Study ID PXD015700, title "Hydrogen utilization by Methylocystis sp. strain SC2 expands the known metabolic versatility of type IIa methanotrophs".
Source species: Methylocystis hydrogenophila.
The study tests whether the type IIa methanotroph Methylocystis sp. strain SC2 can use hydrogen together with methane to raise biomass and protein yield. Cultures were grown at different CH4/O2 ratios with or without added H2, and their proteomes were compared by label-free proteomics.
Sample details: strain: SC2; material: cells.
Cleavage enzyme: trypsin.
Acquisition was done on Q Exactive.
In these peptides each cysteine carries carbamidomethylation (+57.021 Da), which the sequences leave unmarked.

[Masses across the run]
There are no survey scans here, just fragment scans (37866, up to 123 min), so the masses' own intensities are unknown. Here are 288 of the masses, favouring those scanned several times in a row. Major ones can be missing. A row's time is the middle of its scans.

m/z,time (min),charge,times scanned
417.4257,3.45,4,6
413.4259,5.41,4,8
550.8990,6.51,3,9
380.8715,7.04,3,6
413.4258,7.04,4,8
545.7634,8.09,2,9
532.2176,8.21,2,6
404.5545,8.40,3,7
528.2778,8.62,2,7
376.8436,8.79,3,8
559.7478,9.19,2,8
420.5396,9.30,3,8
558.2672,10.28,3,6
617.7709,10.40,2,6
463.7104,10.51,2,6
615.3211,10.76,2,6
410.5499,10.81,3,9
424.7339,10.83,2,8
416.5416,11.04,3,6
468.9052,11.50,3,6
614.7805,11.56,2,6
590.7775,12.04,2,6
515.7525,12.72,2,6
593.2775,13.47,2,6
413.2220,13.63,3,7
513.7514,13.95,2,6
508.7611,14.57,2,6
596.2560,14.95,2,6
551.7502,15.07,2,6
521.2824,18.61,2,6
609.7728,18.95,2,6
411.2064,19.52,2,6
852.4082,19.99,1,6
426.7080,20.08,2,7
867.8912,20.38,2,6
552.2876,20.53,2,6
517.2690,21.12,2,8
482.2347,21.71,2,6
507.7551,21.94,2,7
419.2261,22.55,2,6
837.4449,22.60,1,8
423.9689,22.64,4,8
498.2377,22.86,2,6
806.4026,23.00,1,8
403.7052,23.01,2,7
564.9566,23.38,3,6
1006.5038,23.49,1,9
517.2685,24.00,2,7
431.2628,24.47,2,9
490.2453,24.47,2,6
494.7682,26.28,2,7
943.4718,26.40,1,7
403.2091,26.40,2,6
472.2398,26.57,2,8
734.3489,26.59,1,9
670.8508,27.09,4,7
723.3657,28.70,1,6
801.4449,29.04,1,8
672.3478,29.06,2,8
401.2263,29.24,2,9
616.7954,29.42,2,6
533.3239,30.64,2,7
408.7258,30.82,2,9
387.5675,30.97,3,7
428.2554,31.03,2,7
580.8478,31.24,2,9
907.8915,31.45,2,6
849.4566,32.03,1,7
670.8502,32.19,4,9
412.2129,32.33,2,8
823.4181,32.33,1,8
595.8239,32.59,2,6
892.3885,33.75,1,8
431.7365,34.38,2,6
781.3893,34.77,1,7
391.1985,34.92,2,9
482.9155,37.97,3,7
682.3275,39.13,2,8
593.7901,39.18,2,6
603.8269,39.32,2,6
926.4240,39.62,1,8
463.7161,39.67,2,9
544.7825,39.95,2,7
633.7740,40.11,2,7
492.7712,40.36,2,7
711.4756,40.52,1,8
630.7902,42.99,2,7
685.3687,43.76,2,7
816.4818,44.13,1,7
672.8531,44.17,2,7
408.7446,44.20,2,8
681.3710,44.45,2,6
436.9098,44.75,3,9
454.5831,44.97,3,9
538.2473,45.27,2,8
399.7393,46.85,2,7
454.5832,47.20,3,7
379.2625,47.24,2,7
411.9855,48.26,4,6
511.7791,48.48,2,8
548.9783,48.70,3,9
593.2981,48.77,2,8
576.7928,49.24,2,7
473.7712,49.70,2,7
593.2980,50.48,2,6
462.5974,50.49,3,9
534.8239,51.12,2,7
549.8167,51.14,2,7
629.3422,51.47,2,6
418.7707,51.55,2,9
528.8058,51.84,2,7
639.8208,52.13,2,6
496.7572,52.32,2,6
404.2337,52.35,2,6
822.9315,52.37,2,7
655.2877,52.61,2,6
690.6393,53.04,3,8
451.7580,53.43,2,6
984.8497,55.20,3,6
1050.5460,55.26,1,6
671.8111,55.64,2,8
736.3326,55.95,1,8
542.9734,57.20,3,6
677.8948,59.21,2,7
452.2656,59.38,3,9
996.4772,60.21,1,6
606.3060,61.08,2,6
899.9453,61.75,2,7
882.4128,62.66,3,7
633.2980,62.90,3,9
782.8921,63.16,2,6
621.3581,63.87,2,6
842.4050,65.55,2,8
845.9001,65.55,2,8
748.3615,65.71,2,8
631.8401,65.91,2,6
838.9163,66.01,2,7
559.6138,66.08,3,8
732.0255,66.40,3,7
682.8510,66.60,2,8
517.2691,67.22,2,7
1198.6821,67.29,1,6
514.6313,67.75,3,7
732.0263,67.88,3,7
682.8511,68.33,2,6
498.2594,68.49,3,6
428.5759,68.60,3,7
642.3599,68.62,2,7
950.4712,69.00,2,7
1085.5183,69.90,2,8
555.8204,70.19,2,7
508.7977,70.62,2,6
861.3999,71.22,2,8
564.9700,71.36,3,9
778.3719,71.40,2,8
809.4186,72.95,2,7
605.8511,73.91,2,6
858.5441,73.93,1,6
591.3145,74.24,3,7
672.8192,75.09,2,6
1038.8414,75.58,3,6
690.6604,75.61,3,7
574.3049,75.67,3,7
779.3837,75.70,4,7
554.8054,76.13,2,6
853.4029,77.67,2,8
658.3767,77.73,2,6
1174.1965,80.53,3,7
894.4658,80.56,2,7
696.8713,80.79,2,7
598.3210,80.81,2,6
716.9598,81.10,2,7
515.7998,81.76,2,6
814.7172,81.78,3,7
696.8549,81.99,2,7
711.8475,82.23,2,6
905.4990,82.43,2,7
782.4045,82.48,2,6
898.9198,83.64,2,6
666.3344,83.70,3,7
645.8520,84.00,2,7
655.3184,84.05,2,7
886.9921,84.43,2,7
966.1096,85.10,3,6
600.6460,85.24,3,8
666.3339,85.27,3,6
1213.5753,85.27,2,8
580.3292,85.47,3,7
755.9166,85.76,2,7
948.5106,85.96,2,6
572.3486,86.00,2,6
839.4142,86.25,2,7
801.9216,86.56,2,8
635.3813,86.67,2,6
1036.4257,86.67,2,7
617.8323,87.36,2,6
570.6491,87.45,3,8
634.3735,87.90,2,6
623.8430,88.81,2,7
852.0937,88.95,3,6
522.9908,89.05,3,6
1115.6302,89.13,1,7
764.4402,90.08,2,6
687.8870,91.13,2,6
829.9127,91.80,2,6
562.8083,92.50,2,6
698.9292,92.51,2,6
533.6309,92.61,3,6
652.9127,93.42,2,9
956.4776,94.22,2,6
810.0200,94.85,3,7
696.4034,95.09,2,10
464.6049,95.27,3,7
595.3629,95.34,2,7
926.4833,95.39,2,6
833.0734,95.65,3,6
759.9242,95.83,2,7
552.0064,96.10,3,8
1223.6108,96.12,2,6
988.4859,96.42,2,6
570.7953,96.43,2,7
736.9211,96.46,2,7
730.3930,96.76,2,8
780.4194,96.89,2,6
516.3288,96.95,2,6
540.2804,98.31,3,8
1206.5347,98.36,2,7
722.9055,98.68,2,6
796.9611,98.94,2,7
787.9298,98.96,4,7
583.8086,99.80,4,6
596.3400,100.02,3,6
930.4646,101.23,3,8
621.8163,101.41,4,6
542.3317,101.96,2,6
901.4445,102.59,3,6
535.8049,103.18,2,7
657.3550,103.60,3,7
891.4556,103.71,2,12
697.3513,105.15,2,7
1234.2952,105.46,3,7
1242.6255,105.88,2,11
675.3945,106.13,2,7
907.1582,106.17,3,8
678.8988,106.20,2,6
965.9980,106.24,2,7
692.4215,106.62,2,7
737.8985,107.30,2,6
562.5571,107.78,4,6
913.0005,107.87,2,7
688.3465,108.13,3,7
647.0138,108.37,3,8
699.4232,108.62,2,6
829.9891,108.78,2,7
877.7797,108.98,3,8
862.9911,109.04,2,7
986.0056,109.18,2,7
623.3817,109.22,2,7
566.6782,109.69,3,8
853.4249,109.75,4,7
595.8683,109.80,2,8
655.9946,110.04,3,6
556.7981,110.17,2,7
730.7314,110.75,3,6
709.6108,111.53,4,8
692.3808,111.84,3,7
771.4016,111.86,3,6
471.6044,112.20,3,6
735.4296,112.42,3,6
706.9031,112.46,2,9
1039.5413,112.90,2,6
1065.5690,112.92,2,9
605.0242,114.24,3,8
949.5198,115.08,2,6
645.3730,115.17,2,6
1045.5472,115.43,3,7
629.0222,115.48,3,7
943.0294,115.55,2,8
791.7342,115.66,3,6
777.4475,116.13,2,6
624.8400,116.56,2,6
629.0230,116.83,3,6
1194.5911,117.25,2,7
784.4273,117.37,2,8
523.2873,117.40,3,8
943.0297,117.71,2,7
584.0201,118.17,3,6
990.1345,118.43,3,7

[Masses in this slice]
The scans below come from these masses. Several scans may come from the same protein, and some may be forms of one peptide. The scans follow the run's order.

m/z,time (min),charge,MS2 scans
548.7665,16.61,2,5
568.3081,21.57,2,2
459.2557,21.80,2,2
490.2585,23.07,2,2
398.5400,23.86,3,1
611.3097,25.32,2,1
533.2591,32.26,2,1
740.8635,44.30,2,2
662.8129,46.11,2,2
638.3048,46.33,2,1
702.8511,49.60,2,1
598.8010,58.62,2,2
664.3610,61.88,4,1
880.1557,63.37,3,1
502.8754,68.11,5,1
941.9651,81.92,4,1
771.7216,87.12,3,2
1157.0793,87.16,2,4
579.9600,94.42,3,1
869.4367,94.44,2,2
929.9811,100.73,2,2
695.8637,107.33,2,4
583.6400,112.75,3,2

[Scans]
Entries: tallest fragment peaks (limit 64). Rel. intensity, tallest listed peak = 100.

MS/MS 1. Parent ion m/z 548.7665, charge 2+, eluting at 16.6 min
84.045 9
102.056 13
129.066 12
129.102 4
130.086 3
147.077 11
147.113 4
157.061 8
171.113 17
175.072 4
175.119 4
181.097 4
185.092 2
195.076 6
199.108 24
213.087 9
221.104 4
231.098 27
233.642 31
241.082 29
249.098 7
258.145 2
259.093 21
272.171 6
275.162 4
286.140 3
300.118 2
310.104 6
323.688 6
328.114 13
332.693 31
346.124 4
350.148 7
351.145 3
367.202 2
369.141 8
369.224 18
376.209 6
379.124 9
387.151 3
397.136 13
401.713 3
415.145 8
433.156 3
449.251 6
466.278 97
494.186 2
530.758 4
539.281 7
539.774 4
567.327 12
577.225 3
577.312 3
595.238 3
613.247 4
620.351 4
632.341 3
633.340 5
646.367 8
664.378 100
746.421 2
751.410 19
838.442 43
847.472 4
Peak labels: {"175.119": "y1", "272.171": "y2", "369.224": "y3", "466.278": "y4", "567.327": "y5", "664.378": "y6", "332.693": "y6++", "751.410": "y7", "376.209": "y7++", "838.442": "y8", "259.093": "b2", "346.124": "b3", "433.156": "b4", "449.251": "y4-NH3", "275.162": "y5-H2O++", "646.367": "y6-H2O", "323.688": "y6-H2O++", "367.202": "y7-H2O++", "241.082": "b2-H2O", "328.114": "b3-H2O", "415.145": "b4-H2O", "613.247": "b6-H2O", "102.056": "a1", "231.098": "a2", "147.077": "internal SS-CO", "157.061": "internal SS-H2O", "171.113": "internal PT-CO", "175.072": "internal SS", "181.097": "internal PT-H2O", "185.092": "internal SP", "199.108": "internal PT", "286.140": "internal SPT", "84.045": "E-H2O immonium"}
Putative IDs:
1) EESSPTPPPR (very strong, 99%)

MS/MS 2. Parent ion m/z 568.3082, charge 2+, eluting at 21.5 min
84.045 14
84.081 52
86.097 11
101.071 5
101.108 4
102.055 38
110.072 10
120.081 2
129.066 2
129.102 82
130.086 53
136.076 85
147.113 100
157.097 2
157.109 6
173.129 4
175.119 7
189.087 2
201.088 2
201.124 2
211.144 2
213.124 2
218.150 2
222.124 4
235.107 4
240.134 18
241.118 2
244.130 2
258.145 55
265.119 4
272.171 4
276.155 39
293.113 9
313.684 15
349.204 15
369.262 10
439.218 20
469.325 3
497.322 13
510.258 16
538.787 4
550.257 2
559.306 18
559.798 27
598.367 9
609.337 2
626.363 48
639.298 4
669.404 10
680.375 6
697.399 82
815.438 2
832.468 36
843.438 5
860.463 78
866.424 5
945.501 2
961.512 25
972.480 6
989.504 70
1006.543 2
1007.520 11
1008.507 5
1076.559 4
Peak labels: {"147.113": "y1", "276.155": "y2", "439.218": "y3", "510.258": "y4", "639.298": "y5", "866.424": "y7", "369.262": "b3", "497.322": "b4", "626.363": "b5", "313.684": "b5++", "697.399": "b6", "349.204": "b6++", "860.463": "b7", "989.504": "b8", "129.102": "y1-H2O", "130.086": "y1-NH3", "258.145": "y2-H2O", "609.337": "b5-NH3", "680.375": "b6-NH3", "843.438": "b7-NH3", "972.480": "b8-NH3", "469.325": "a4", "598.367": "a5", "669.404": "a6", "832.468": "a7", "961.512": "a8", "559.306": "parent-H2O++", "559.798": "parent-NH3++", "201.088": "internal EA", "235.107": "internal AY", "265.119": "internal YE-CO", "293.113": "internal YE", "84.045": "E-H2O immonium", "84.081": "K-NH3 immonium", "86.097": "L/I immonium", "101.071": "Q immonium", "101.108": "K immonium", "102.055": "E immonium", "136.076": "Y immonium"}
Putative IDs:
1) RLVQEAYEK (very strong, 99%)

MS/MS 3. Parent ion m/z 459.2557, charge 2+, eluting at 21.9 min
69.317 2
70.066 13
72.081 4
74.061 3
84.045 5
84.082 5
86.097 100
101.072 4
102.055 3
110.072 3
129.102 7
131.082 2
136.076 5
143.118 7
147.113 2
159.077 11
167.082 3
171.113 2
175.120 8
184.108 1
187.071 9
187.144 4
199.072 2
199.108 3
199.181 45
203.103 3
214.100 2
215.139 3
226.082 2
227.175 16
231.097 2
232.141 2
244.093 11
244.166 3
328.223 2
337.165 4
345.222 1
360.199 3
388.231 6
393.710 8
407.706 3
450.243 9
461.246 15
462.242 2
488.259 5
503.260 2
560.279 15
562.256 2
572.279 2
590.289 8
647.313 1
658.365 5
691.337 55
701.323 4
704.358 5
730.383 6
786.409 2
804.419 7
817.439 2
Peak labels: {"175.120": "y1", "232.141": "y2", "360.199": "y3", "461.246": "y4", "590.289": "y5", "691.337": "y6", "804.419": "y7", "227.175": "b2", "328.223": "b3", "572.279": "y5-H2O", "337.165": "y6-H2O++", "786.409": "y7-H2O", "393.710": "y7-H2O++", "199.181": "a2", "187.144": "internal LT-CO", "203.103": "internal TE-CO", "215.139": "internal LT", "231.097": "internal TE", "74.061": "T immonium", "84.045": "E-H2O immonium", "86.097": "L/I immonium", "101.072": "Q immonium", "102.055": "E immonium"}
Putative IDs:
1) LLTETQGR (very strong, 99%)

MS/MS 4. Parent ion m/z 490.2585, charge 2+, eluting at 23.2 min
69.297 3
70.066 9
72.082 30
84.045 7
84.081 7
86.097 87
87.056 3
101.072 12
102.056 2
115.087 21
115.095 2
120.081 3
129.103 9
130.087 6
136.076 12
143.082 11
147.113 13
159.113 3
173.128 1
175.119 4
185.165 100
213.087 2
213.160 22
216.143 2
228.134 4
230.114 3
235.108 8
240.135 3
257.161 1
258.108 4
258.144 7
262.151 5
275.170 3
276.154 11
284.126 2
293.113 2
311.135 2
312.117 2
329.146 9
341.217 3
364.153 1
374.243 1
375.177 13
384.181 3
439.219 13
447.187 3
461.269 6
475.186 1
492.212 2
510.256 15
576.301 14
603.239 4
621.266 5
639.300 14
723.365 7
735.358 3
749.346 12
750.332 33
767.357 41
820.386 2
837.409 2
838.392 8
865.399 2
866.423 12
Against scan 2, this peptide measures about 156.10 Da lighter. The peaks in common include that scan's y1, y2, y3, y4, y5 and y7. Moved by the same mass: scan 2's b3 to 213.160 (b2 here), b4 to 341.217 (b3 here).
Peak labels: {"147.113": "y1", "276.154": "y2", "439.219": "y3", "510.256": "y4", "639.300": "y5", "767.357": "y6", "384.181": "y6++", "866.423": "y7", "213.160": "b2", "341.217": "b3", "129.103": "y1-H2O", "130.087": "y1-NH3", "258.144": "y2-H2O", "749.346": "y6-H2O", "750.332": "y6-NH3", "375.177": "y6-H2O++", "185.165": "a2", "228.134": "internal VQ", "230.114": "internal QE-CO", "235.108": "internal AY", "258.108": "internal QE", "293.113": "internal YE", "311.135": "internal QEA-H2O", "329.146": "internal QEA", "364.153": "internal EAY", "492.212": "internal QEAY", "72.082": "V immonium", "84.045": "E-H2O immonium", "84.081": "K-NH3 immonium", "86.097": "L/I immonium", "101.072": "Q immonium", "102.056": "E immonium", "136.076": "Y immonium"}
Putative IDs:
1) LVQEAYEK (very strong, 99%)
Looks chimeric with: AANFDSVQK [z=2] - b2 143.082, y2 275.170, y4 461.269, y5 576.301, y6 723.365, y7 837.409

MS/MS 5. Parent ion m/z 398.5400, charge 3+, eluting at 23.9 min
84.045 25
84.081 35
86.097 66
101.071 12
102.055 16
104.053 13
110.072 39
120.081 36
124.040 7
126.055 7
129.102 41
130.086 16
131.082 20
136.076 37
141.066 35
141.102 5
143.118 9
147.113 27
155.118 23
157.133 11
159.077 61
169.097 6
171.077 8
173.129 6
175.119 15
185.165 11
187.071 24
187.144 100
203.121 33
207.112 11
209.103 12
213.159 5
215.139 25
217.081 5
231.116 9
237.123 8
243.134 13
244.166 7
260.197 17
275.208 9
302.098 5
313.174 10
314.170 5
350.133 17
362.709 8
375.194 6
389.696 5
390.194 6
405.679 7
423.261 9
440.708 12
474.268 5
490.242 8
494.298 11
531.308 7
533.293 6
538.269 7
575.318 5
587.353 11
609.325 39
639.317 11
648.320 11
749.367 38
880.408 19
Peak labels: {"147.113": "y1", "275.208": "y2", "533.293": "y4", "648.320": "y5", "749.367": "y6", "880.408": "y7", "440.708": "y7++", "490.242": "y8++", "215.139": "b2", "129.102": "y1-H2O", "130.086": "y1-NH3", "538.269": "y9-NH3++", "187.144": "a2", "84.045": "E-H2O immonium", "84.081": "K-NH3 immonium", "86.097": "L/I immonium", "102.055": "E immonium", "104.053": "M immonium"}
Putative IDs:
1) TLVMTDEEKK (very strong, 99%)

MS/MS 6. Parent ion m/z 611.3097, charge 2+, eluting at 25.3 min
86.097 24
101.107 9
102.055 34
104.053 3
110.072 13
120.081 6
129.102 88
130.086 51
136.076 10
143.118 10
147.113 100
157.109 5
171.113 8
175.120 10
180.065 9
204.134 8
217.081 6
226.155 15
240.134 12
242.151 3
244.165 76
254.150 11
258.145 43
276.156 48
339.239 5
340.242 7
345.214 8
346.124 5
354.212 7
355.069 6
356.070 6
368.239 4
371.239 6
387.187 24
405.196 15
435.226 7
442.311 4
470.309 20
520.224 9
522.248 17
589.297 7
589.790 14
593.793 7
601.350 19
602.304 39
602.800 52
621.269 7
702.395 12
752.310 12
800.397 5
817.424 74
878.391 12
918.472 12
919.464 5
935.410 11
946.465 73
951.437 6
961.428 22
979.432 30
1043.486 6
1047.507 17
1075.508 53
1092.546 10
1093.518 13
Peak labels: {"147.113": "y1", "276.156": "y2", "405.196": "y3", "520.224": "y4", "621.269": "y5", "752.310": "y6", "371.239": "b3", "470.309": "b4", "601.350": "b5", "702.395": "b6", "817.424": "b7", "946.465": "b8", "1075.508": "b9", "129.102": "y1-H2O", "130.086": "y1-NH3", "258.145": "y2-H2O", "387.187": "y3-H2O", "1047.507": "y9-H2O", "354.212": "b3-NH3", "800.397": "b7-NH3", "442.311": "a4", "918.472": "a8", "602.304": "parent-H2O++", "602.800": "parent-NH3++", "217.081": "internal TD", "346.124": "internal TDE", "86.097": "L/I immonium", "101.107": "K immonium", "102.055": "E immonium", "104.053": "M immonium"}
Putative IDs:
1) RTLVMTDEEK (very strong, 99%)

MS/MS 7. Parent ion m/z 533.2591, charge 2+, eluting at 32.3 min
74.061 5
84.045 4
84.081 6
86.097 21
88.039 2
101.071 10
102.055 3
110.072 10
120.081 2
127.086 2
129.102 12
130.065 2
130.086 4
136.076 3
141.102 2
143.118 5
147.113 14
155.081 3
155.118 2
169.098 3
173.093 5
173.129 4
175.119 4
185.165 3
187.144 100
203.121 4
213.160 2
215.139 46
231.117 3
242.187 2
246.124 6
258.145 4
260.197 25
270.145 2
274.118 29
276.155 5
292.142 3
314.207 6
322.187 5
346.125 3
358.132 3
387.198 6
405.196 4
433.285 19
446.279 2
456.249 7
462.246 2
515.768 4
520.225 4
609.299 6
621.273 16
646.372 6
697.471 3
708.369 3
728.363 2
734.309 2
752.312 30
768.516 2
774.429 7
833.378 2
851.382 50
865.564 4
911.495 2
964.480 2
Compared with scan 5, the neutral mass is about 128.09 Da lighter. Recurring here: that scan's b2 and y1. Moved by the same mass: scan 5's y4 to 405.196 (y3 here), y5 to 520.225 (y4 here), y6 to 621.273 (y5 here), y7 to 752.312 (y6 here).
Peak labels: {"147.113": "y1", "276.155": "y2", "405.196": "y3", "520.225": "y4", "621.273": "y5", "752.312": "y6", "851.382": "y7", "215.139": "b2", "314.207": "b3", "129.102": "y1-H2O", "130.086": "y1-NH3", "258.145": "y2-H2O", "734.309": "y6-H2O", "833.378": "y7-H2O", "74.061": "a1", "187.144": "a2", "185.165": "internal LV-CO", "203.121": "internal VM-CO", "213.160": "internal LV", "231.117": "internal VM", "346.125": "internal TDE", "84.045": "E-H2O immonium", "84.081": "K-NH3 immonium", "86.097": "L/I immonium", "88.039": "D immonium", "102.055": "E immonium"}
Putative IDs:
1) TLVMTDEEK (very strong, 99%)

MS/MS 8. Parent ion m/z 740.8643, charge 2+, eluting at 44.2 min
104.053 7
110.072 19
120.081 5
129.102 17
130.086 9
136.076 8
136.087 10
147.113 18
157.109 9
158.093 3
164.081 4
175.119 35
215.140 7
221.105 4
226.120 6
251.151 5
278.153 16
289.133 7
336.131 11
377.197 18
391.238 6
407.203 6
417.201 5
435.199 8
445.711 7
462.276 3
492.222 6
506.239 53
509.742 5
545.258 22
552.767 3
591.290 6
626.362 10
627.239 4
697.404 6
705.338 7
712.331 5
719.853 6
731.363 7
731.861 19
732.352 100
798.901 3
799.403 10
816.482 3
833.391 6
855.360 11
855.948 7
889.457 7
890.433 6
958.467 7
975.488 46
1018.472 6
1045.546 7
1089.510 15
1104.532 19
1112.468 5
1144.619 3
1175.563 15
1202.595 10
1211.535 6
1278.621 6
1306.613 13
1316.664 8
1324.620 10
Peak labels: {"175.119": "y1", "377.197": "y3", "506.239": "y4", "855.360": "y7", "1112.468": "y9", "1211.535": "y10", "1324.620": "y11", "626.362": "b5", "697.404": "b6", "975.488": "b8", "1104.532": "b9", "552.767": "b9++", "1175.563": "b10", "1306.613": "b11", "157.109": "y1-H2O", "158.093": "y1-NH3", "289.133": "y2-NH3", "958.467": "b8-NH3", "1278.621": "a11", "731.861": "parent-H2O++", "732.352": "parent-NH3++", "104.053": "M immonium", "136.076": "Y immonium"}
Putative IDs:
1) RLVQEAYDEAMR (very strong, 99%)

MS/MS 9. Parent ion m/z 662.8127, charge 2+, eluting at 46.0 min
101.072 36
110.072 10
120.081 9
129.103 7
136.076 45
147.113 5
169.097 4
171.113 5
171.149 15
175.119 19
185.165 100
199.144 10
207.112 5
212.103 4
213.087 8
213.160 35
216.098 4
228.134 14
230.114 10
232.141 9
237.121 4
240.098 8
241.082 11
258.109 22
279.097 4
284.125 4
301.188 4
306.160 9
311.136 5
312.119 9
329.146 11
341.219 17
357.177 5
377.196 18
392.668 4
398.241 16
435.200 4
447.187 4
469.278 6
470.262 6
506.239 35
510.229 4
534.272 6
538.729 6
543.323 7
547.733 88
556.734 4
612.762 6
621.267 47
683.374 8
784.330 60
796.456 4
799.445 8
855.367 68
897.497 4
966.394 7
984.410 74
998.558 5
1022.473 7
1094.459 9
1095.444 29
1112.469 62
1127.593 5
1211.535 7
Relative to scan 8, the neutral mass is about 156.10 Da lighter. The peaks in common include scan 8's y1, y3, y4, y7, y9 and y10. Shifted by that mass: that scan's b5 to 470.262 (b4 here).
Peak labels: {"175.119": "y1", "306.160": "y2", "377.196": "y3", "506.239": "y4", "621.267": "y5", "311.136": "y5++", "784.330": "y6", "392.668": "y6++", "855.367": "y7", "984.410": "y8", "1112.469": "y9", "556.734": "y9++", "1211.535": "y10", "213.160": "b2", "341.219": "b3", "470.262": "b4", "966.394": "y8-H2O", "1094.459": "y9-H2O", "1095.444": "y9-NH3", "547.733": "y9-H2O++", "185.165": "a2", "228.134": "internal VQ", "230.114": "internal QE-CO", "240.098": "internal QE-H2O", "258.109": "internal QE", "279.097": "internal YD", "329.146": "internal QEA", "357.177": "internal VQE", "101.072": "Q immonium", "136.076": "Y immonium"}
Putative IDs:
1) LVQEAYDEAMR (very strong, 99%)

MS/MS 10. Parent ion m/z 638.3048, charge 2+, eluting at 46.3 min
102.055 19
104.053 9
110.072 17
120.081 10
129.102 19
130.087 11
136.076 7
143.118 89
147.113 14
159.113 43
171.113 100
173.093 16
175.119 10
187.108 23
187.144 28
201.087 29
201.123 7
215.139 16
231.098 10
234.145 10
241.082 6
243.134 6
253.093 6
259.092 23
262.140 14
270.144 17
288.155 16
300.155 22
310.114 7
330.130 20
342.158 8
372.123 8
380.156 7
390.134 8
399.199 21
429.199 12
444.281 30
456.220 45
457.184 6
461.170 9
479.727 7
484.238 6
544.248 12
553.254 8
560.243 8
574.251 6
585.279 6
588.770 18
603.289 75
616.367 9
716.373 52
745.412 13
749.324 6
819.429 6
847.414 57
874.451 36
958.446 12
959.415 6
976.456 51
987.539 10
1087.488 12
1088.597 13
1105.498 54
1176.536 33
Peak labels: {"147.113": "y1", "262.140": "y2", "399.199": "y3", "456.220": "y4", "603.289": "y5", "716.373": "y6", "847.414": "y7", "976.456": "y8", "1105.498": "y9", "553.254": "y9++", "1176.536": "y10", "588.770": "y10++", "171.113": "b2", "300.155": "b3", "429.199": "b4", "560.243": "b5", "129.102": "y1-H2O", "130.087": "y1-NH3", "585.279": "y5-H2O", "958.446": "y8-H2O", "479.727": "y8-H2O++", "1087.488": "y9-H2O", "544.248": "y9-H2O++", "143.118": "a2", "173.093": "internal AE-CO", "201.087": "internal AE", "231.098": "internal EE-CO", "241.082": "internal EE-H2O", "253.093": "internal HD", "259.092": "internal EE", "310.114": "internal GHD", "330.130": "internal AEE", "342.158": "internal FGH", "372.123": "internal EEM-H2O", "390.134": "internal EEM", "457.184": "internal FGHD", "461.170": "internal AEEM", "102.055": "E immonium", "104.053": "M immonium", "110.072": "H immonium", "120.081": "F immonium"}
Putative IDs:
1) VAEEMIFGHDK (very strong, 99%)

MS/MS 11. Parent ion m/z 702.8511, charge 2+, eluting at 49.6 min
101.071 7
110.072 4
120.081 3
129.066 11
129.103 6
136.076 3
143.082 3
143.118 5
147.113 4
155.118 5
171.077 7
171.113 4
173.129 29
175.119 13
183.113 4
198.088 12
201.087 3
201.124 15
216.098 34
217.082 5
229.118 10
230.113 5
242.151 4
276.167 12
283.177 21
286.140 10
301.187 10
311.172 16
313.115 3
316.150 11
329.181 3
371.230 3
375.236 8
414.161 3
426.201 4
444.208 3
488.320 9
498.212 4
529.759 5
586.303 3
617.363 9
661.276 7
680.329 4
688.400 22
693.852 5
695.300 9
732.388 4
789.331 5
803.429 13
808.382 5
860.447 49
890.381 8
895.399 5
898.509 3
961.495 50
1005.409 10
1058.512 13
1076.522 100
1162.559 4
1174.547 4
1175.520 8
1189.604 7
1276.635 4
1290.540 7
Peak labels: {"175.119": "y1", "276.167": "y2", "375.236": "y3", "488.320": "y4", "617.363": "y5", "688.400": "y6", "803.429": "y7", "860.447": "y8", "961.495": "y9", "1076.522": "y10", "1189.604": "y11", "1276.635": "y12", "129.066": "b2", "216.098": "b3", "329.181": "b4", "444.208": "b5", "1058.512": "y10-H2O", "529.759": "y10-H2O++", "586.303": "y11-H2O++", "198.088": "b3-H2O", "311.172": "b4-H2O", "426.201": "b5-H2O", "101.071": "a2", "301.187": "a4", "693.852": "parent-H2O++", "173.129": "internal SI-CO", "183.113": "internal SI-H2O", "201.087": "internal AE", "201.124": "internal SI", "217.082": "internal DT", "229.118": "internal ID", "316.150": "internal SID"}
Putative IDs:
1) GASIDTGDAELVTR (very strong, 99%)

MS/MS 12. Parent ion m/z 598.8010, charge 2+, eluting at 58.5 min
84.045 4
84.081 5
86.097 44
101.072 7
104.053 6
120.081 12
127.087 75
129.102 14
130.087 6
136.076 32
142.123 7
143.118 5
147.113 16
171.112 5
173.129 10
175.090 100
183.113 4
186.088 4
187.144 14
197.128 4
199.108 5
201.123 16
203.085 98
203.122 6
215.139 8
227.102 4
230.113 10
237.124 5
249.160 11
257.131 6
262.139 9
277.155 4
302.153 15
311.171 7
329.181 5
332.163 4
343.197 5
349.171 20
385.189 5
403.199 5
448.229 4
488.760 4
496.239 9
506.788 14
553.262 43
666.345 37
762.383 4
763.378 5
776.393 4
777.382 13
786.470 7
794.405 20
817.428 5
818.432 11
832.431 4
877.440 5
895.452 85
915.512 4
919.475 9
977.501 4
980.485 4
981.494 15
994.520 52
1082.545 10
Peak labels: {"147.113": "y1", "262.139": "y2", "349.171": "y3", "496.239": "y4", "553.262": "y5", "666.345": "y6", "794.405": "y7", "895.452": "y8", "448.229": "y8++", "994.520": "y9", "203.085": "b2", "302.153": "b3", "403.199": "b4", "129.102": "y1-H2O", "130.087": "y1-NH3", "776.393": "y7-H2O", "777.382": "y7-NH3", "877.440": "y8-H2O", "977.501": "y9-NH3", "488.760": "y9-H2O++", "385.189": "b4-H2O", "175.090": "a2", "143.118": "internal LG-CO", "171.112": "internal LG", "173.129": "internal VT-CO", "183.113": "internal VT-H2O", "201.123": "internal VT", "230.113": "internal TQ", "311.171": "internal VTQ-H2O", "329.181": "internal VTQ", "332.163": "internal MVT", "343.197": "internal TQL", "84.045": "Q-NH3 immonium", "84.081": "K-NH3 immonium", "86.097": "L/I immonium", "101.072": "Q immonium", "104.053": "M immonium", "120.081": "F immonium"}
Putative IDs:
1) AMVTQLGFSDK (very strong, 99%)

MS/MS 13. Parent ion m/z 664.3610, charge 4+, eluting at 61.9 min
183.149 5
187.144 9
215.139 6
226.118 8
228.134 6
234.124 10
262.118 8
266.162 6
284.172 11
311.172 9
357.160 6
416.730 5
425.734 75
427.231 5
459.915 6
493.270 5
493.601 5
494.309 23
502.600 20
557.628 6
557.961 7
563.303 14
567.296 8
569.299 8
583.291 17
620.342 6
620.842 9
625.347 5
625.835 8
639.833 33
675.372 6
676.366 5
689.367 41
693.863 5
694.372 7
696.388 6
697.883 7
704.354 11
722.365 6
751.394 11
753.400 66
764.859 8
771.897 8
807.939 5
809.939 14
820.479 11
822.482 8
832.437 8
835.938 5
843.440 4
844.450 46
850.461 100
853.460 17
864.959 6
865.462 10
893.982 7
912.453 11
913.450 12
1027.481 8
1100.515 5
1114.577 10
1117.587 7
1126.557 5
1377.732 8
Peak labels: {"284.172": "y2", "494.309": "y4", "625.347": "y5", "696.388": "y6", "753.400": "y7", "850.461": "y8", "425.734": "y8++", "843.440": "b7", "583.291": "b11++", "639.833": "b12++", "1377.732": "b13", "689.367": "b13++", "459.915": "b13+++", "502.600": "b14+++", "809.939": "b15++", "853.460": "b16++", "266.162": "y2-H2O", "844.450": "b16-H2O++", "893.982": "b17-H2O++", "187.144": "internal LT-CO", "215.139": "internal LT", "226.118": "internal PGA", "228.134": "internal VQ", "357.160": "internal PGAM", "567.296": "internal PGAMPI"}
Putative IDs:
1) KLTAYHEGGHALVQLSVPGAMPIHK (very strong, 99%)

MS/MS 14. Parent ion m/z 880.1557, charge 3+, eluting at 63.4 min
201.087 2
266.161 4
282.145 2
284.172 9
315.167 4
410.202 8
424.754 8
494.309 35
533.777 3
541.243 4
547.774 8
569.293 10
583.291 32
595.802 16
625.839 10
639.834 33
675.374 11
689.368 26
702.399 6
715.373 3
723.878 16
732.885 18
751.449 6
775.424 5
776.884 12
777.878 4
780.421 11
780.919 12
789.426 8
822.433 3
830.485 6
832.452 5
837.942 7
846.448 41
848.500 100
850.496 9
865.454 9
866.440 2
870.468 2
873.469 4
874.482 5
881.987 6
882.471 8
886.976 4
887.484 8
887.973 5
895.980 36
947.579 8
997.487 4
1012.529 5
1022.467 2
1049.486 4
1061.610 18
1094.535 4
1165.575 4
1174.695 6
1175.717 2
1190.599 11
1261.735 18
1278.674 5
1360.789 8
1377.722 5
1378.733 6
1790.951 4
Peak labels: {"284.172": "y2", "494.309": "y4", "751.449": "y7", "848.500": "y8", "424.754": "y8++", "1061.610": "y10", "1174.695": "y11", "1261.735": "y12", "1360.789": "y13", "1094.535": "b10", "547.774": "b10++", "1165.575": "b11", "583.291": "b11++", "639.834": "b12++", "1377.722": "b13", "689.368": "b13++", "732.885": "b14++", "789.426": "b15++", "846.448": "b16++", "1790.951": "b17", "895.980": "b17++", "266.161": "y2-H2O", "830.485": "y8-H2O", "723.878": "b14-H2O++", "780.421": "b15-H2O++", "780.919": "b15-NH3++", "837.942": "b16-NH3++", "886.976": "b17-H2O++", "874.482": "parent-NH3+++", "315.167": "internal SLN", "1378.733": "b13 13C"}
Putative IDs:
1) KLTAYHEGGHALVSLNVPGSIPIHK (strong, 90%)

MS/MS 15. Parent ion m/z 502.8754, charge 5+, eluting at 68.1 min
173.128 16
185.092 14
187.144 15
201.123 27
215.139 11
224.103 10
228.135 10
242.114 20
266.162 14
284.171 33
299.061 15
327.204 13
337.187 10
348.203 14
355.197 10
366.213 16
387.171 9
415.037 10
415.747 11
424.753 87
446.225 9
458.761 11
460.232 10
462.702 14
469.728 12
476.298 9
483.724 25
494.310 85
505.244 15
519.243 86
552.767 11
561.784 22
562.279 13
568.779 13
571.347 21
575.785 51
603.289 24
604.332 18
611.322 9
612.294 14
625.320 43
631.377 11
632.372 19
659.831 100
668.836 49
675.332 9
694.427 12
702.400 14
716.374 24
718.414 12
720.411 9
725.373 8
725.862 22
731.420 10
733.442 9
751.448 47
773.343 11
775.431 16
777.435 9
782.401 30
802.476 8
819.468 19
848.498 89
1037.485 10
Against scan 14, this peptide measures about 128.10 Da lighter. Shared peaks include scan 14's y2, y4, y7, y8 and y8++. Shifted by that mass, divided by the ion's charge: that scan's b10++ to 483.724 (b9++ here), b11 to 1037.485 (b10 here), b11++ to 519.243 (b10++ here), b12++ to 575.785 (b11++ here), b13++ to 625.320 (b12++ here).
Peak labels: {"284.171": "y2", "494.310": "y4", "694.427": "y6", "751.448": "y7", "848.498": "y8", "424.753": "y8++", "215.139": "b2", "483.724": "b9++", "1037.485": "b10", "519.243": "b10++", "575.785": "b11++", "625.320": "b12++", "668.836": "b13++", "446.225": "b13+++", "725.373": "b14++", "782.401": "b15++", "266.162": "y2-H2O", "476.298": "y4-H2O", "733.442": "y7-H2O", "415.747": "y8-H2O++", "659.831": "b13-H2O++", "716.374": "b14-H2O++", "187.144": "a2", "173.128": "internal SL-CO", "201.123": "internal SL", "224.103": "internal PGS-H2O", "228.135": "internal LN", "242.114": "internal PGS", "327.204": "internal LNV", "348.203": "internal PIH", "355.197": "internal PGSI"}
Putative IDs:
1) LTAYHEGGHALVSLNVPGSIPIHK (very strong, 99%)

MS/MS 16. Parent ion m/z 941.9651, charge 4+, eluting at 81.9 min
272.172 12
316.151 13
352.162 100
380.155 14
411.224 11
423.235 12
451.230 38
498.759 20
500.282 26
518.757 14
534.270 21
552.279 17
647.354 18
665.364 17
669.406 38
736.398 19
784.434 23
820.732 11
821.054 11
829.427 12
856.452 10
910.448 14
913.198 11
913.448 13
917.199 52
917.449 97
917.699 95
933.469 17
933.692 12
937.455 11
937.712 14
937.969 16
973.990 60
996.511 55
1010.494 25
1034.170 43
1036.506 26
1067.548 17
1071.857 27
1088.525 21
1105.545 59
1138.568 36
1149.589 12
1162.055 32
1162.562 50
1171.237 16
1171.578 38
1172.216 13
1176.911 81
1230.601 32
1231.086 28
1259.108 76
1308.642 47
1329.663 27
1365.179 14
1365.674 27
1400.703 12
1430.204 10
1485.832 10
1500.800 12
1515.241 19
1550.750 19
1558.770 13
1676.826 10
Peak labels: nothing assigned
Putative IDs: unidentified

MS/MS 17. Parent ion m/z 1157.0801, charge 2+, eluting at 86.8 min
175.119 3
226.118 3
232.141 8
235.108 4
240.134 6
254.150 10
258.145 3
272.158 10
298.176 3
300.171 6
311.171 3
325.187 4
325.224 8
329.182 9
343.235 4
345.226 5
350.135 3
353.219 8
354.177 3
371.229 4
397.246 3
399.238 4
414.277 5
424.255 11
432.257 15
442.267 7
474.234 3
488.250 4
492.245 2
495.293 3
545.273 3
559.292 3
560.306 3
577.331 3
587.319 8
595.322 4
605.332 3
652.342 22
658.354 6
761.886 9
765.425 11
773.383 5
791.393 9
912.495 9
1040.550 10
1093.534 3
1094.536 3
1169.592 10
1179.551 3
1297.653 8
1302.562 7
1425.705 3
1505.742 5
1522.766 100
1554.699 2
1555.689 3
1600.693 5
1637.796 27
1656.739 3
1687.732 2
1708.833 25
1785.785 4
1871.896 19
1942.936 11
Peak labels: {"175.119": "y1", "232.141": "y2", "345.226": "y3", "432.257": "y4", "595.322": "y5", "652.342": "y6", "765.425": "y7", "912.495": "y8", "1040.550": "y9", "1169.592": "y10", "1297.653": "y11", "1425.705": "y12", "1522.766": "y13", "761.886": "y13++", "1637.796": "y14", "1708.833": "y15", "1871.896": "y16", "1942.936": "y17", "272.158": "b3", "371.229": "b4", "442.267": "b5", "605.332": "b6", "791.393": "b8", "1505.742": "y13-NH3", "254.150": "b3-H2O", "353.219": "b4-H2O", "424.255": "b5-H2O", "587.319": "b6-H2O", "658.354": "b7-H2O", "773.383": "b8-H2O", "343.235": "a4", "577.331": "a6", "226.118": "internal PQ", "235.108": "internal AY", "240.134": "internal GTV-H2O", "258.145": "internal GTV", "329.182": "internal GTVA", "350.135": "internal YAD", "354.177": "internal PQQ"}
Putative IDs:
1) LGTVAYADPQQEQFLGYSLGR (very strong, 99%)
Looks chimeric with: WLVLNSPSNPSGAAYAFDEM(ox)K [z=2] - b2 300.171, b3 399.238, y12 1302.562, y15 1600.693, y16 1687.732

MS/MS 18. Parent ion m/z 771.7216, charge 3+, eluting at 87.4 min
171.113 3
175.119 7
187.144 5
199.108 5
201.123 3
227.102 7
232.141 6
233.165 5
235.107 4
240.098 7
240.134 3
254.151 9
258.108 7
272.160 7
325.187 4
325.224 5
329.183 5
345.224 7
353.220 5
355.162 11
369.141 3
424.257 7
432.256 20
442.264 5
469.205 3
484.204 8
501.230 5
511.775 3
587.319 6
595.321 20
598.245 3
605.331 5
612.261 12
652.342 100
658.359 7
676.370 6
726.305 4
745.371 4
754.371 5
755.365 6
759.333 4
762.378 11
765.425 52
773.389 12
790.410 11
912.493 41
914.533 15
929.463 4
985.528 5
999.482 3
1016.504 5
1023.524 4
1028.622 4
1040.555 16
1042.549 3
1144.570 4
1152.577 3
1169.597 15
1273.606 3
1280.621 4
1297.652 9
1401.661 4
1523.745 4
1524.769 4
Peak labels: {"175.119": "y1", "232.141": "y2", "345.224": "y3", "432.256": "y4", "595.321": "y5", "652.342": "y6", "765.425": "y7", "912.493": "y8", "1040.555": "y9", "1169.597": "y10", "1297.652": "y11", "1523.745": "y13", "762.378": "y13++", "171.113": "b2", "272.160": "b3", "442.264": "b5", "605.331": "b6", "676.370": "b7", "790.410": "b8", "1016.504": "b10", "1144.570": "b11", "1273.606": "b12", "1401.661": "b13", "1023.524": "y9-NH3", "511.775": "y9-H2O++", "1152.577": "y10-NH3", "1280.621": "y11-NH3", "254.151": "b3-H2O", "353.220": "b4-H2O", "424.257": "b5-H2O", "587.319": "b6-H2O", "658.359": "b7-H2O", "773.389": "b8-NH3", "999.482": "b10-NH3", "199.108": "internal PE-CO", "201.123": "internal TV", "227.102": "internal PE", "235.107": "internal AY", "240.098": "internal EQ-H2O", "258.108": "internal EQ", "329.183": "internal GTVA", "355.162": "internal PEQ", "469.205": "internal NPEQ", "484.204": "internal PEQE", "612.261": "internal PEQEQ", "759.333": "internal PEQEQF"}
Putative IDs:
1) LGTVAYANPEQEQFLGYSLGR (very strong, 99%)

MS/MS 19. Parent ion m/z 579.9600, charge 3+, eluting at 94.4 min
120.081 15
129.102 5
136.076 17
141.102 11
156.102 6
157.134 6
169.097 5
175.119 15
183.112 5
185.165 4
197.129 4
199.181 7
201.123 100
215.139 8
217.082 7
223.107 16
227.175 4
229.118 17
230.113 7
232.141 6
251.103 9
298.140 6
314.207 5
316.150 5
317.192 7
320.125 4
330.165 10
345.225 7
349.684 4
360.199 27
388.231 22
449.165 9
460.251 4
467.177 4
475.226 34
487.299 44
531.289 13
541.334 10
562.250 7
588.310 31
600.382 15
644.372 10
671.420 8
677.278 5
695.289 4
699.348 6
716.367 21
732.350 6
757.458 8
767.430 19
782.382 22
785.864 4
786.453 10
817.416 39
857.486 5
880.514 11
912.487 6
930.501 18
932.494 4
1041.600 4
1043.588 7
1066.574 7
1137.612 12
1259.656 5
Peak labels: {"175.119": "y1", "232.141": "y2", "360.199": "y3", "475.226": "y4", "588.310": "y5", "716.367": "y6", "817.416": "y7", "930.501": "y8", "1043.588": "y9", "1259.656": "y11", "229.118": "b2", "316.150": "b3", "695.289": "b6", "699.348": "y6-NH3", "349.684": "y6-H2O++", "912.487": "y8-H2O", "298.140": "b3-H2O", "677.278": "b6-H2O", "201.123": "a2", "197.129": "internal LT-H2O", "199.181": "internal LL-CO", "215.139": "internal LT", "217.082": "internal SE", "223.107": "internal SY-CO", "227.175": "internal LL", "230.113": "internal TQ", "251.103": "internal SY", "330.165": "internal SEL", "467.177": "internal SYSE", "136.076": "Y immonium"}
Putative IDs:
1) DISYSELLTQIDQGR (very strong, 99%)
Looks chimeric with: GALGTAAGVAGGVLLADGIR [z=3] - y3 345.225, y4 460.251, y5 531.289, y6 644.372, y7 757.458, y11 1041.600

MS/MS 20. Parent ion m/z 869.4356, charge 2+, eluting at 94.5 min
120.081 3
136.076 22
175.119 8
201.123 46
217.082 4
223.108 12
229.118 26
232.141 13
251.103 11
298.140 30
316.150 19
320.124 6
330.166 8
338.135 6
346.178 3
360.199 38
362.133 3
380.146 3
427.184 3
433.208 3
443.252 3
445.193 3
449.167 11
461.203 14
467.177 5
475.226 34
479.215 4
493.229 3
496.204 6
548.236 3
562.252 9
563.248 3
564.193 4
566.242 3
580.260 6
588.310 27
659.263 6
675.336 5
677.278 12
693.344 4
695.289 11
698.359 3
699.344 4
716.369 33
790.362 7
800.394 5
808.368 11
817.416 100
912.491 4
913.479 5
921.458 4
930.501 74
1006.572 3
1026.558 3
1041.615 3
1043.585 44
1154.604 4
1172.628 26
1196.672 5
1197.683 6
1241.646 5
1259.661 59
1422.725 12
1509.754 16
Same neutral mass as scan 19, at another charge and at about the same time. The peaks in common include that scan's y3, y4, y5, y6, y7, y8, y9 and y11.
Peak labels: {"175.119": "y1", "232.141": "y2", "360.199": "y3", "475.226": "y4", "588.310": "y5", "716.369": "y6", "817.416": "y7", "930.501": "y8", "1043.585": "y9", "1172.628": "y10", "1259.661": "y11", "1422.725": "y12", "1509.754": "y13", "229.118": "b2", "316.150": "b3", "479.215": "b4", "566.242": "b5", "695.289": "b6", "808.368": "b7", "921.458": "b8", "698.359": "y6-H2O", "699.344": "y6-NH3", "800.394": "y7-NH3", "912.491": "y8-H2O", "913.479": "y8-NH3", "1026.558": "y9-NH3", "1241.646": "y11-H2O", "298.140": "b3-H2O", "461.203": "b4-H2O", "548.236": "b5-H2O", "677.278": "b6-H2O", "790.362": "b7-H2O", "201.123": "a2", "217.082": "internal SE", "223.108": "internal SY-CO", "251.103": "internal SY", "320.124": "internal SYS-H2O", "330.166": "internal SEL", "338.135": "internal SYS", "362.133": "internal YSE-H2O", "380.146": "internal YSE", "443.252": "internal SELL", "467.177": "internal SYSE", "493.229": "internal YSEL", "136.076": "Y immonium"}
Putative IDs:
1) DISYSELLTQIDQGR (very strong, 99%)

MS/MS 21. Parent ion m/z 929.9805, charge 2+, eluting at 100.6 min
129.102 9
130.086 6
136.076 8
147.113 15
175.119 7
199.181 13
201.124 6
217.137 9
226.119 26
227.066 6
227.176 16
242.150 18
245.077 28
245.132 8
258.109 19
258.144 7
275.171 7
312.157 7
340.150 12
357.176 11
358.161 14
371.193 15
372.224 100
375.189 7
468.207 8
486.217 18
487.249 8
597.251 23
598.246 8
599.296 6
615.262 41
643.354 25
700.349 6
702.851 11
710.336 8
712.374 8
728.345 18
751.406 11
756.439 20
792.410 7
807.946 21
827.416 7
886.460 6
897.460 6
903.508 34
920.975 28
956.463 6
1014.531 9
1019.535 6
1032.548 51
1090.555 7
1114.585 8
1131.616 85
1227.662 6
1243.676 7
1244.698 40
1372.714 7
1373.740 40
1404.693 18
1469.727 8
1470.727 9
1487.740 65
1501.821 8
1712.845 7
Peak labels: {"147.113": "y1", "275.171": "y2", "372.224": "y3", "487.249": "y4", "643.354": "y5", "756.439": "y6", "903.508": "y7", "1032.548": "y8", "1131.616": "y9", "1244.698": "y10", "1373.740": "y11", "751.406": "y12++", "807.946": "y13++", "245.077": "b2", "358.161": "b3", "486.217": "b4", "615.262": "b5", "728.345": "b6", "827.416": "b7", "956.463": "b8", "1372.714": "b11", "1487.740": "b12", "1712.845": "b14", "129.102": "y1-H2O", "130.086": "y1-NH3", "258.144": "y2-NH3", "1014.531": "y8-H2O", "1114.585": "y9-NH3", "1227.662": "y10-NH3", "227.066": "b2-H2O", "340.150": "b3-H2O", "468.207": "b4-H2O", "597.251": "b5-H2O", "710.336": "b6-H2O", "1469.727": "b12-H2O", "1470.727": "b12-NH3", "700.349": "a6", "920.975": "parent-H2O++", "226.119": "internal PQ", "242.150": "internal LQ", "258.109": "internal QE", "357.176": "internal DLQ", "371.193": "internal LQE"}
Putative IDs:
1) EDLQEIVEFLRDPQK (very strong, 99%)

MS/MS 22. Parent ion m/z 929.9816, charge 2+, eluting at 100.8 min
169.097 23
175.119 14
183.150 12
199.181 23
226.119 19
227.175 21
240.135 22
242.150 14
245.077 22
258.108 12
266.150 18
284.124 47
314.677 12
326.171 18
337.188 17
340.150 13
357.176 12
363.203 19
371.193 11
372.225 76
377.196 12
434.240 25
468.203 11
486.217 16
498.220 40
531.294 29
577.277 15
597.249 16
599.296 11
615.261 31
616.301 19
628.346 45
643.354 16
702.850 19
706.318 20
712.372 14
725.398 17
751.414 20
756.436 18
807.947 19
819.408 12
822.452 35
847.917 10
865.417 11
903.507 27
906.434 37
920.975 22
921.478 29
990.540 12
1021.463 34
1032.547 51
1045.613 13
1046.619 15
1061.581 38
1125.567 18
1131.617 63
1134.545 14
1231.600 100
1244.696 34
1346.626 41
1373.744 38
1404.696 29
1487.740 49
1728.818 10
Same precursor as scan 21 and at about the same time. Recurring here: scan 21's y5, y6, y7, y8, y9, y10, y11 and y13++.
Peak labels: {"372.225": "y3", "643.354": "y5", "756.436": "y6", "903.507": "y7", "1032.547": "y8", "1131.617": "y9", "1244.696": "y10", "1373.744": "y11", "807.947": "y13++", "245.077": "b2", "486.217": "b4", "615.261": "b5", "1487.740": "b12", "340.150": "b3-H2O", "597.249": "b5-H2O", "847.917": "b14-H2O++", "920.975": "parent-H2O++", "357.176": "internal DLQ", "371.193": "internal LQE", "921.478": "parent-H2O++ 13C"}
Putative IDs:
1) EDLQEIVEFLRDPQK (very strong, 99%)

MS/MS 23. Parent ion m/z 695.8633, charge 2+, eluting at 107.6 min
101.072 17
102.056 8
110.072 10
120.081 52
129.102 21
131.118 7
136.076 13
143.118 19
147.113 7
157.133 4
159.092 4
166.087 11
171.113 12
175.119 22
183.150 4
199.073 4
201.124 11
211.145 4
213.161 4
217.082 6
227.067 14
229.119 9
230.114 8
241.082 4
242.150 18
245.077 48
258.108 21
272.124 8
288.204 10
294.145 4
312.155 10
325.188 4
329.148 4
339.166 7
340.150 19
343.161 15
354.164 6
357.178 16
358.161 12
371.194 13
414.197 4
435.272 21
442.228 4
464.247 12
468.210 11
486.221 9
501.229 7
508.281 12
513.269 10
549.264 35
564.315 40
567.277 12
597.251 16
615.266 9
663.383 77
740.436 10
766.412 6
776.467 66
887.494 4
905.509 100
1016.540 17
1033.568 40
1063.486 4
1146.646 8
Compared with scan 21, this peptide measures about 468.23 Da lighter. The peaks in common include scan 21's b2, b3, b4 and b5. Moved by the same mass: scan 21's y5 to 175.119 (y1 here), y6 to 288.204 (y2 here), y7 to 435.272 (y3 here), y8 to 564.315 (y4 here), y9 to 663.383 (y5 here).
Peak labels: {"175.119": "y1", "288.204": "y2", "435.272": "y3", "564.315": "y4", "663.383": "y5", "776.467": "y6", "905.509": "y7", "1033.568": "y8", "1146.646": "y9", "245.077": "b2", "358.161": "b3", "486.221": "b4", "615.266": "b5", "887.494": "y7-H2O", "1016.540": "y8-NH3", "508.281": "y8-H2O++", "227.067": "b2-H2O", "340.150": "b3-H2O", "468.210": "b4-H2O", "597.251": "b5-H2O", "102.056": "a1", "217.082": "a2", "201.124": "internal DL-CO", "213.161": "internal IV", "229.119": "internal DL", "230.114": "internal QE-CO", "242.150": "internal LQ", "258.108": "internal QE", "357.178": "internal DLQ", "371.194": "internal LQE", "101.072": "Q immonium", "120.081": "F immonium"}
Putative IDs:
1) EDLQEIVEFLR (very strong, 99%)

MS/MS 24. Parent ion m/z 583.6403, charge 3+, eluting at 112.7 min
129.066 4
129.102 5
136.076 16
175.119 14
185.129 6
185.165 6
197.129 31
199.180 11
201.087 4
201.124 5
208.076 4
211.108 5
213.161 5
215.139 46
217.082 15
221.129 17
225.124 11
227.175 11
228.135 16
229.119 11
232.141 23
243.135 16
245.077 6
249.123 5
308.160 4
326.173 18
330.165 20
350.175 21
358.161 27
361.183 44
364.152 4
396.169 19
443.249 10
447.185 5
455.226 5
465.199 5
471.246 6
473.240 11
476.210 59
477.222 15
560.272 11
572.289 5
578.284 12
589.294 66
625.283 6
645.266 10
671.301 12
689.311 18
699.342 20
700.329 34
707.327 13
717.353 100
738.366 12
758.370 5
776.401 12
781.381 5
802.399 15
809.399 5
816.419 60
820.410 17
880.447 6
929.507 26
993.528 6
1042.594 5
Peak labels: {"175.119": "y1", "232.141": "y2", "361.183": "y3", "476.210": "y4", "589.294": "y5", "717.353": "y6", "816.419": "y7", "929.507": "y8", "1042.594": "y9", "243.135": "b2", "578.284": "b5", "707.327": "b6", "820.410": "b7", "699.342": "y6-H2O", "700.329": "y6-NH3", "350.175": "y6-H2O++", "225.124": "b2-H2O", "326.173": "b3-H2O", "473.240": "b4-H2O", "560.272": "b5-H2O", "689.311": "b6-H2O", "802.399": "b7-H2O", "215.139": "a2", "185.165": "internal LV-CO", "199.180": "internal LL-CO", "201.124": "internal ID-CO", "213.161": "internal LV", "217.082": "internal SE", "221.129": "internal TF-CO", "227.175": "internal LL", "228.135": "internal VQ", "229.119": "internal ID", "245.077": "internal DE", "249.123": "internal TF", "330.165": "internal SEL", "358.161": "internal IDE", "364.152": "internal FSE", "443.249": "internal SELL", "465.199": "internal TFSE"}
Putative IDs:
1) EITFSELLVQIDEGR (very strong, 99%)

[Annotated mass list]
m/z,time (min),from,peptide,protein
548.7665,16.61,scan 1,EESSPTPPPR,ftsH
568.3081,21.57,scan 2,RLVQEAYEK,ftsH
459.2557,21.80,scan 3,LLTETQGR,ftsH
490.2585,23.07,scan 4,LVQEAYEK,ftsH
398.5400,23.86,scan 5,TLVMTDEEKK,ftsH
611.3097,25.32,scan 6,RTLVMTDEEK,ftsH
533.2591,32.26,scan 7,TLVMTDEEK,ftsH
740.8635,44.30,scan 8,RLVQEAYDEAMR,a variant or close relative of ftsH
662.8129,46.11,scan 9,LVQEAYDEAMR,a variant or close relative of ftsH
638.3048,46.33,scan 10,VAEEMIFGHDK,a variant or close relative of ftsH
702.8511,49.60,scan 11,GASIDTGDAELVTR,Histidine phosphotransferase (A0A3G8M0Y5)
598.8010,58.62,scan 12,AMVTQLGFSDK,ftsH
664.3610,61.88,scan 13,KLTAYHEGGHALVQLSVPGAMPIHK,a variant or close relative of ftsH
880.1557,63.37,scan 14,KLTAYHEGGHALVSLNVPGSIPIHK,ftsH
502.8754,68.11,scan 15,LTAYHEGGHALVSLNVPGSIPIHK,ftsH
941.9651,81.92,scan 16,unknown,-
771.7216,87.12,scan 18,LGTVAYANPEQEQFLGYSLGR,a variant or close relative of ftsH
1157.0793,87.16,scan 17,LGTVAYADPQQEQFLGYSLGR,ftsH
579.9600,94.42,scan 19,DISYSELLTQIDQGR,ftsH
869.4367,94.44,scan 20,DISYSELLTQIDQGR,ftsH
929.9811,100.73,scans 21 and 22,EDLQEIVEFLRDPQK,ftsH
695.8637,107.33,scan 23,EDLQEIVEFLR,ftsH
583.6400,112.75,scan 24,EITFSELLVQIDEGR,a variant or close relative of ftsH

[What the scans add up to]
- Scans 1, 2, 3, 4, 5, 6, 7, 8, 9, 10, 12, 13, 14, 15, 17, 18, 19, 20, 21, 22, 23 and 24: 20 peptides of ATP-dependent zinc metalloprotease FtsH (ftsH, A0A3G8M756, Methylocystis rosea) or of its close relatives.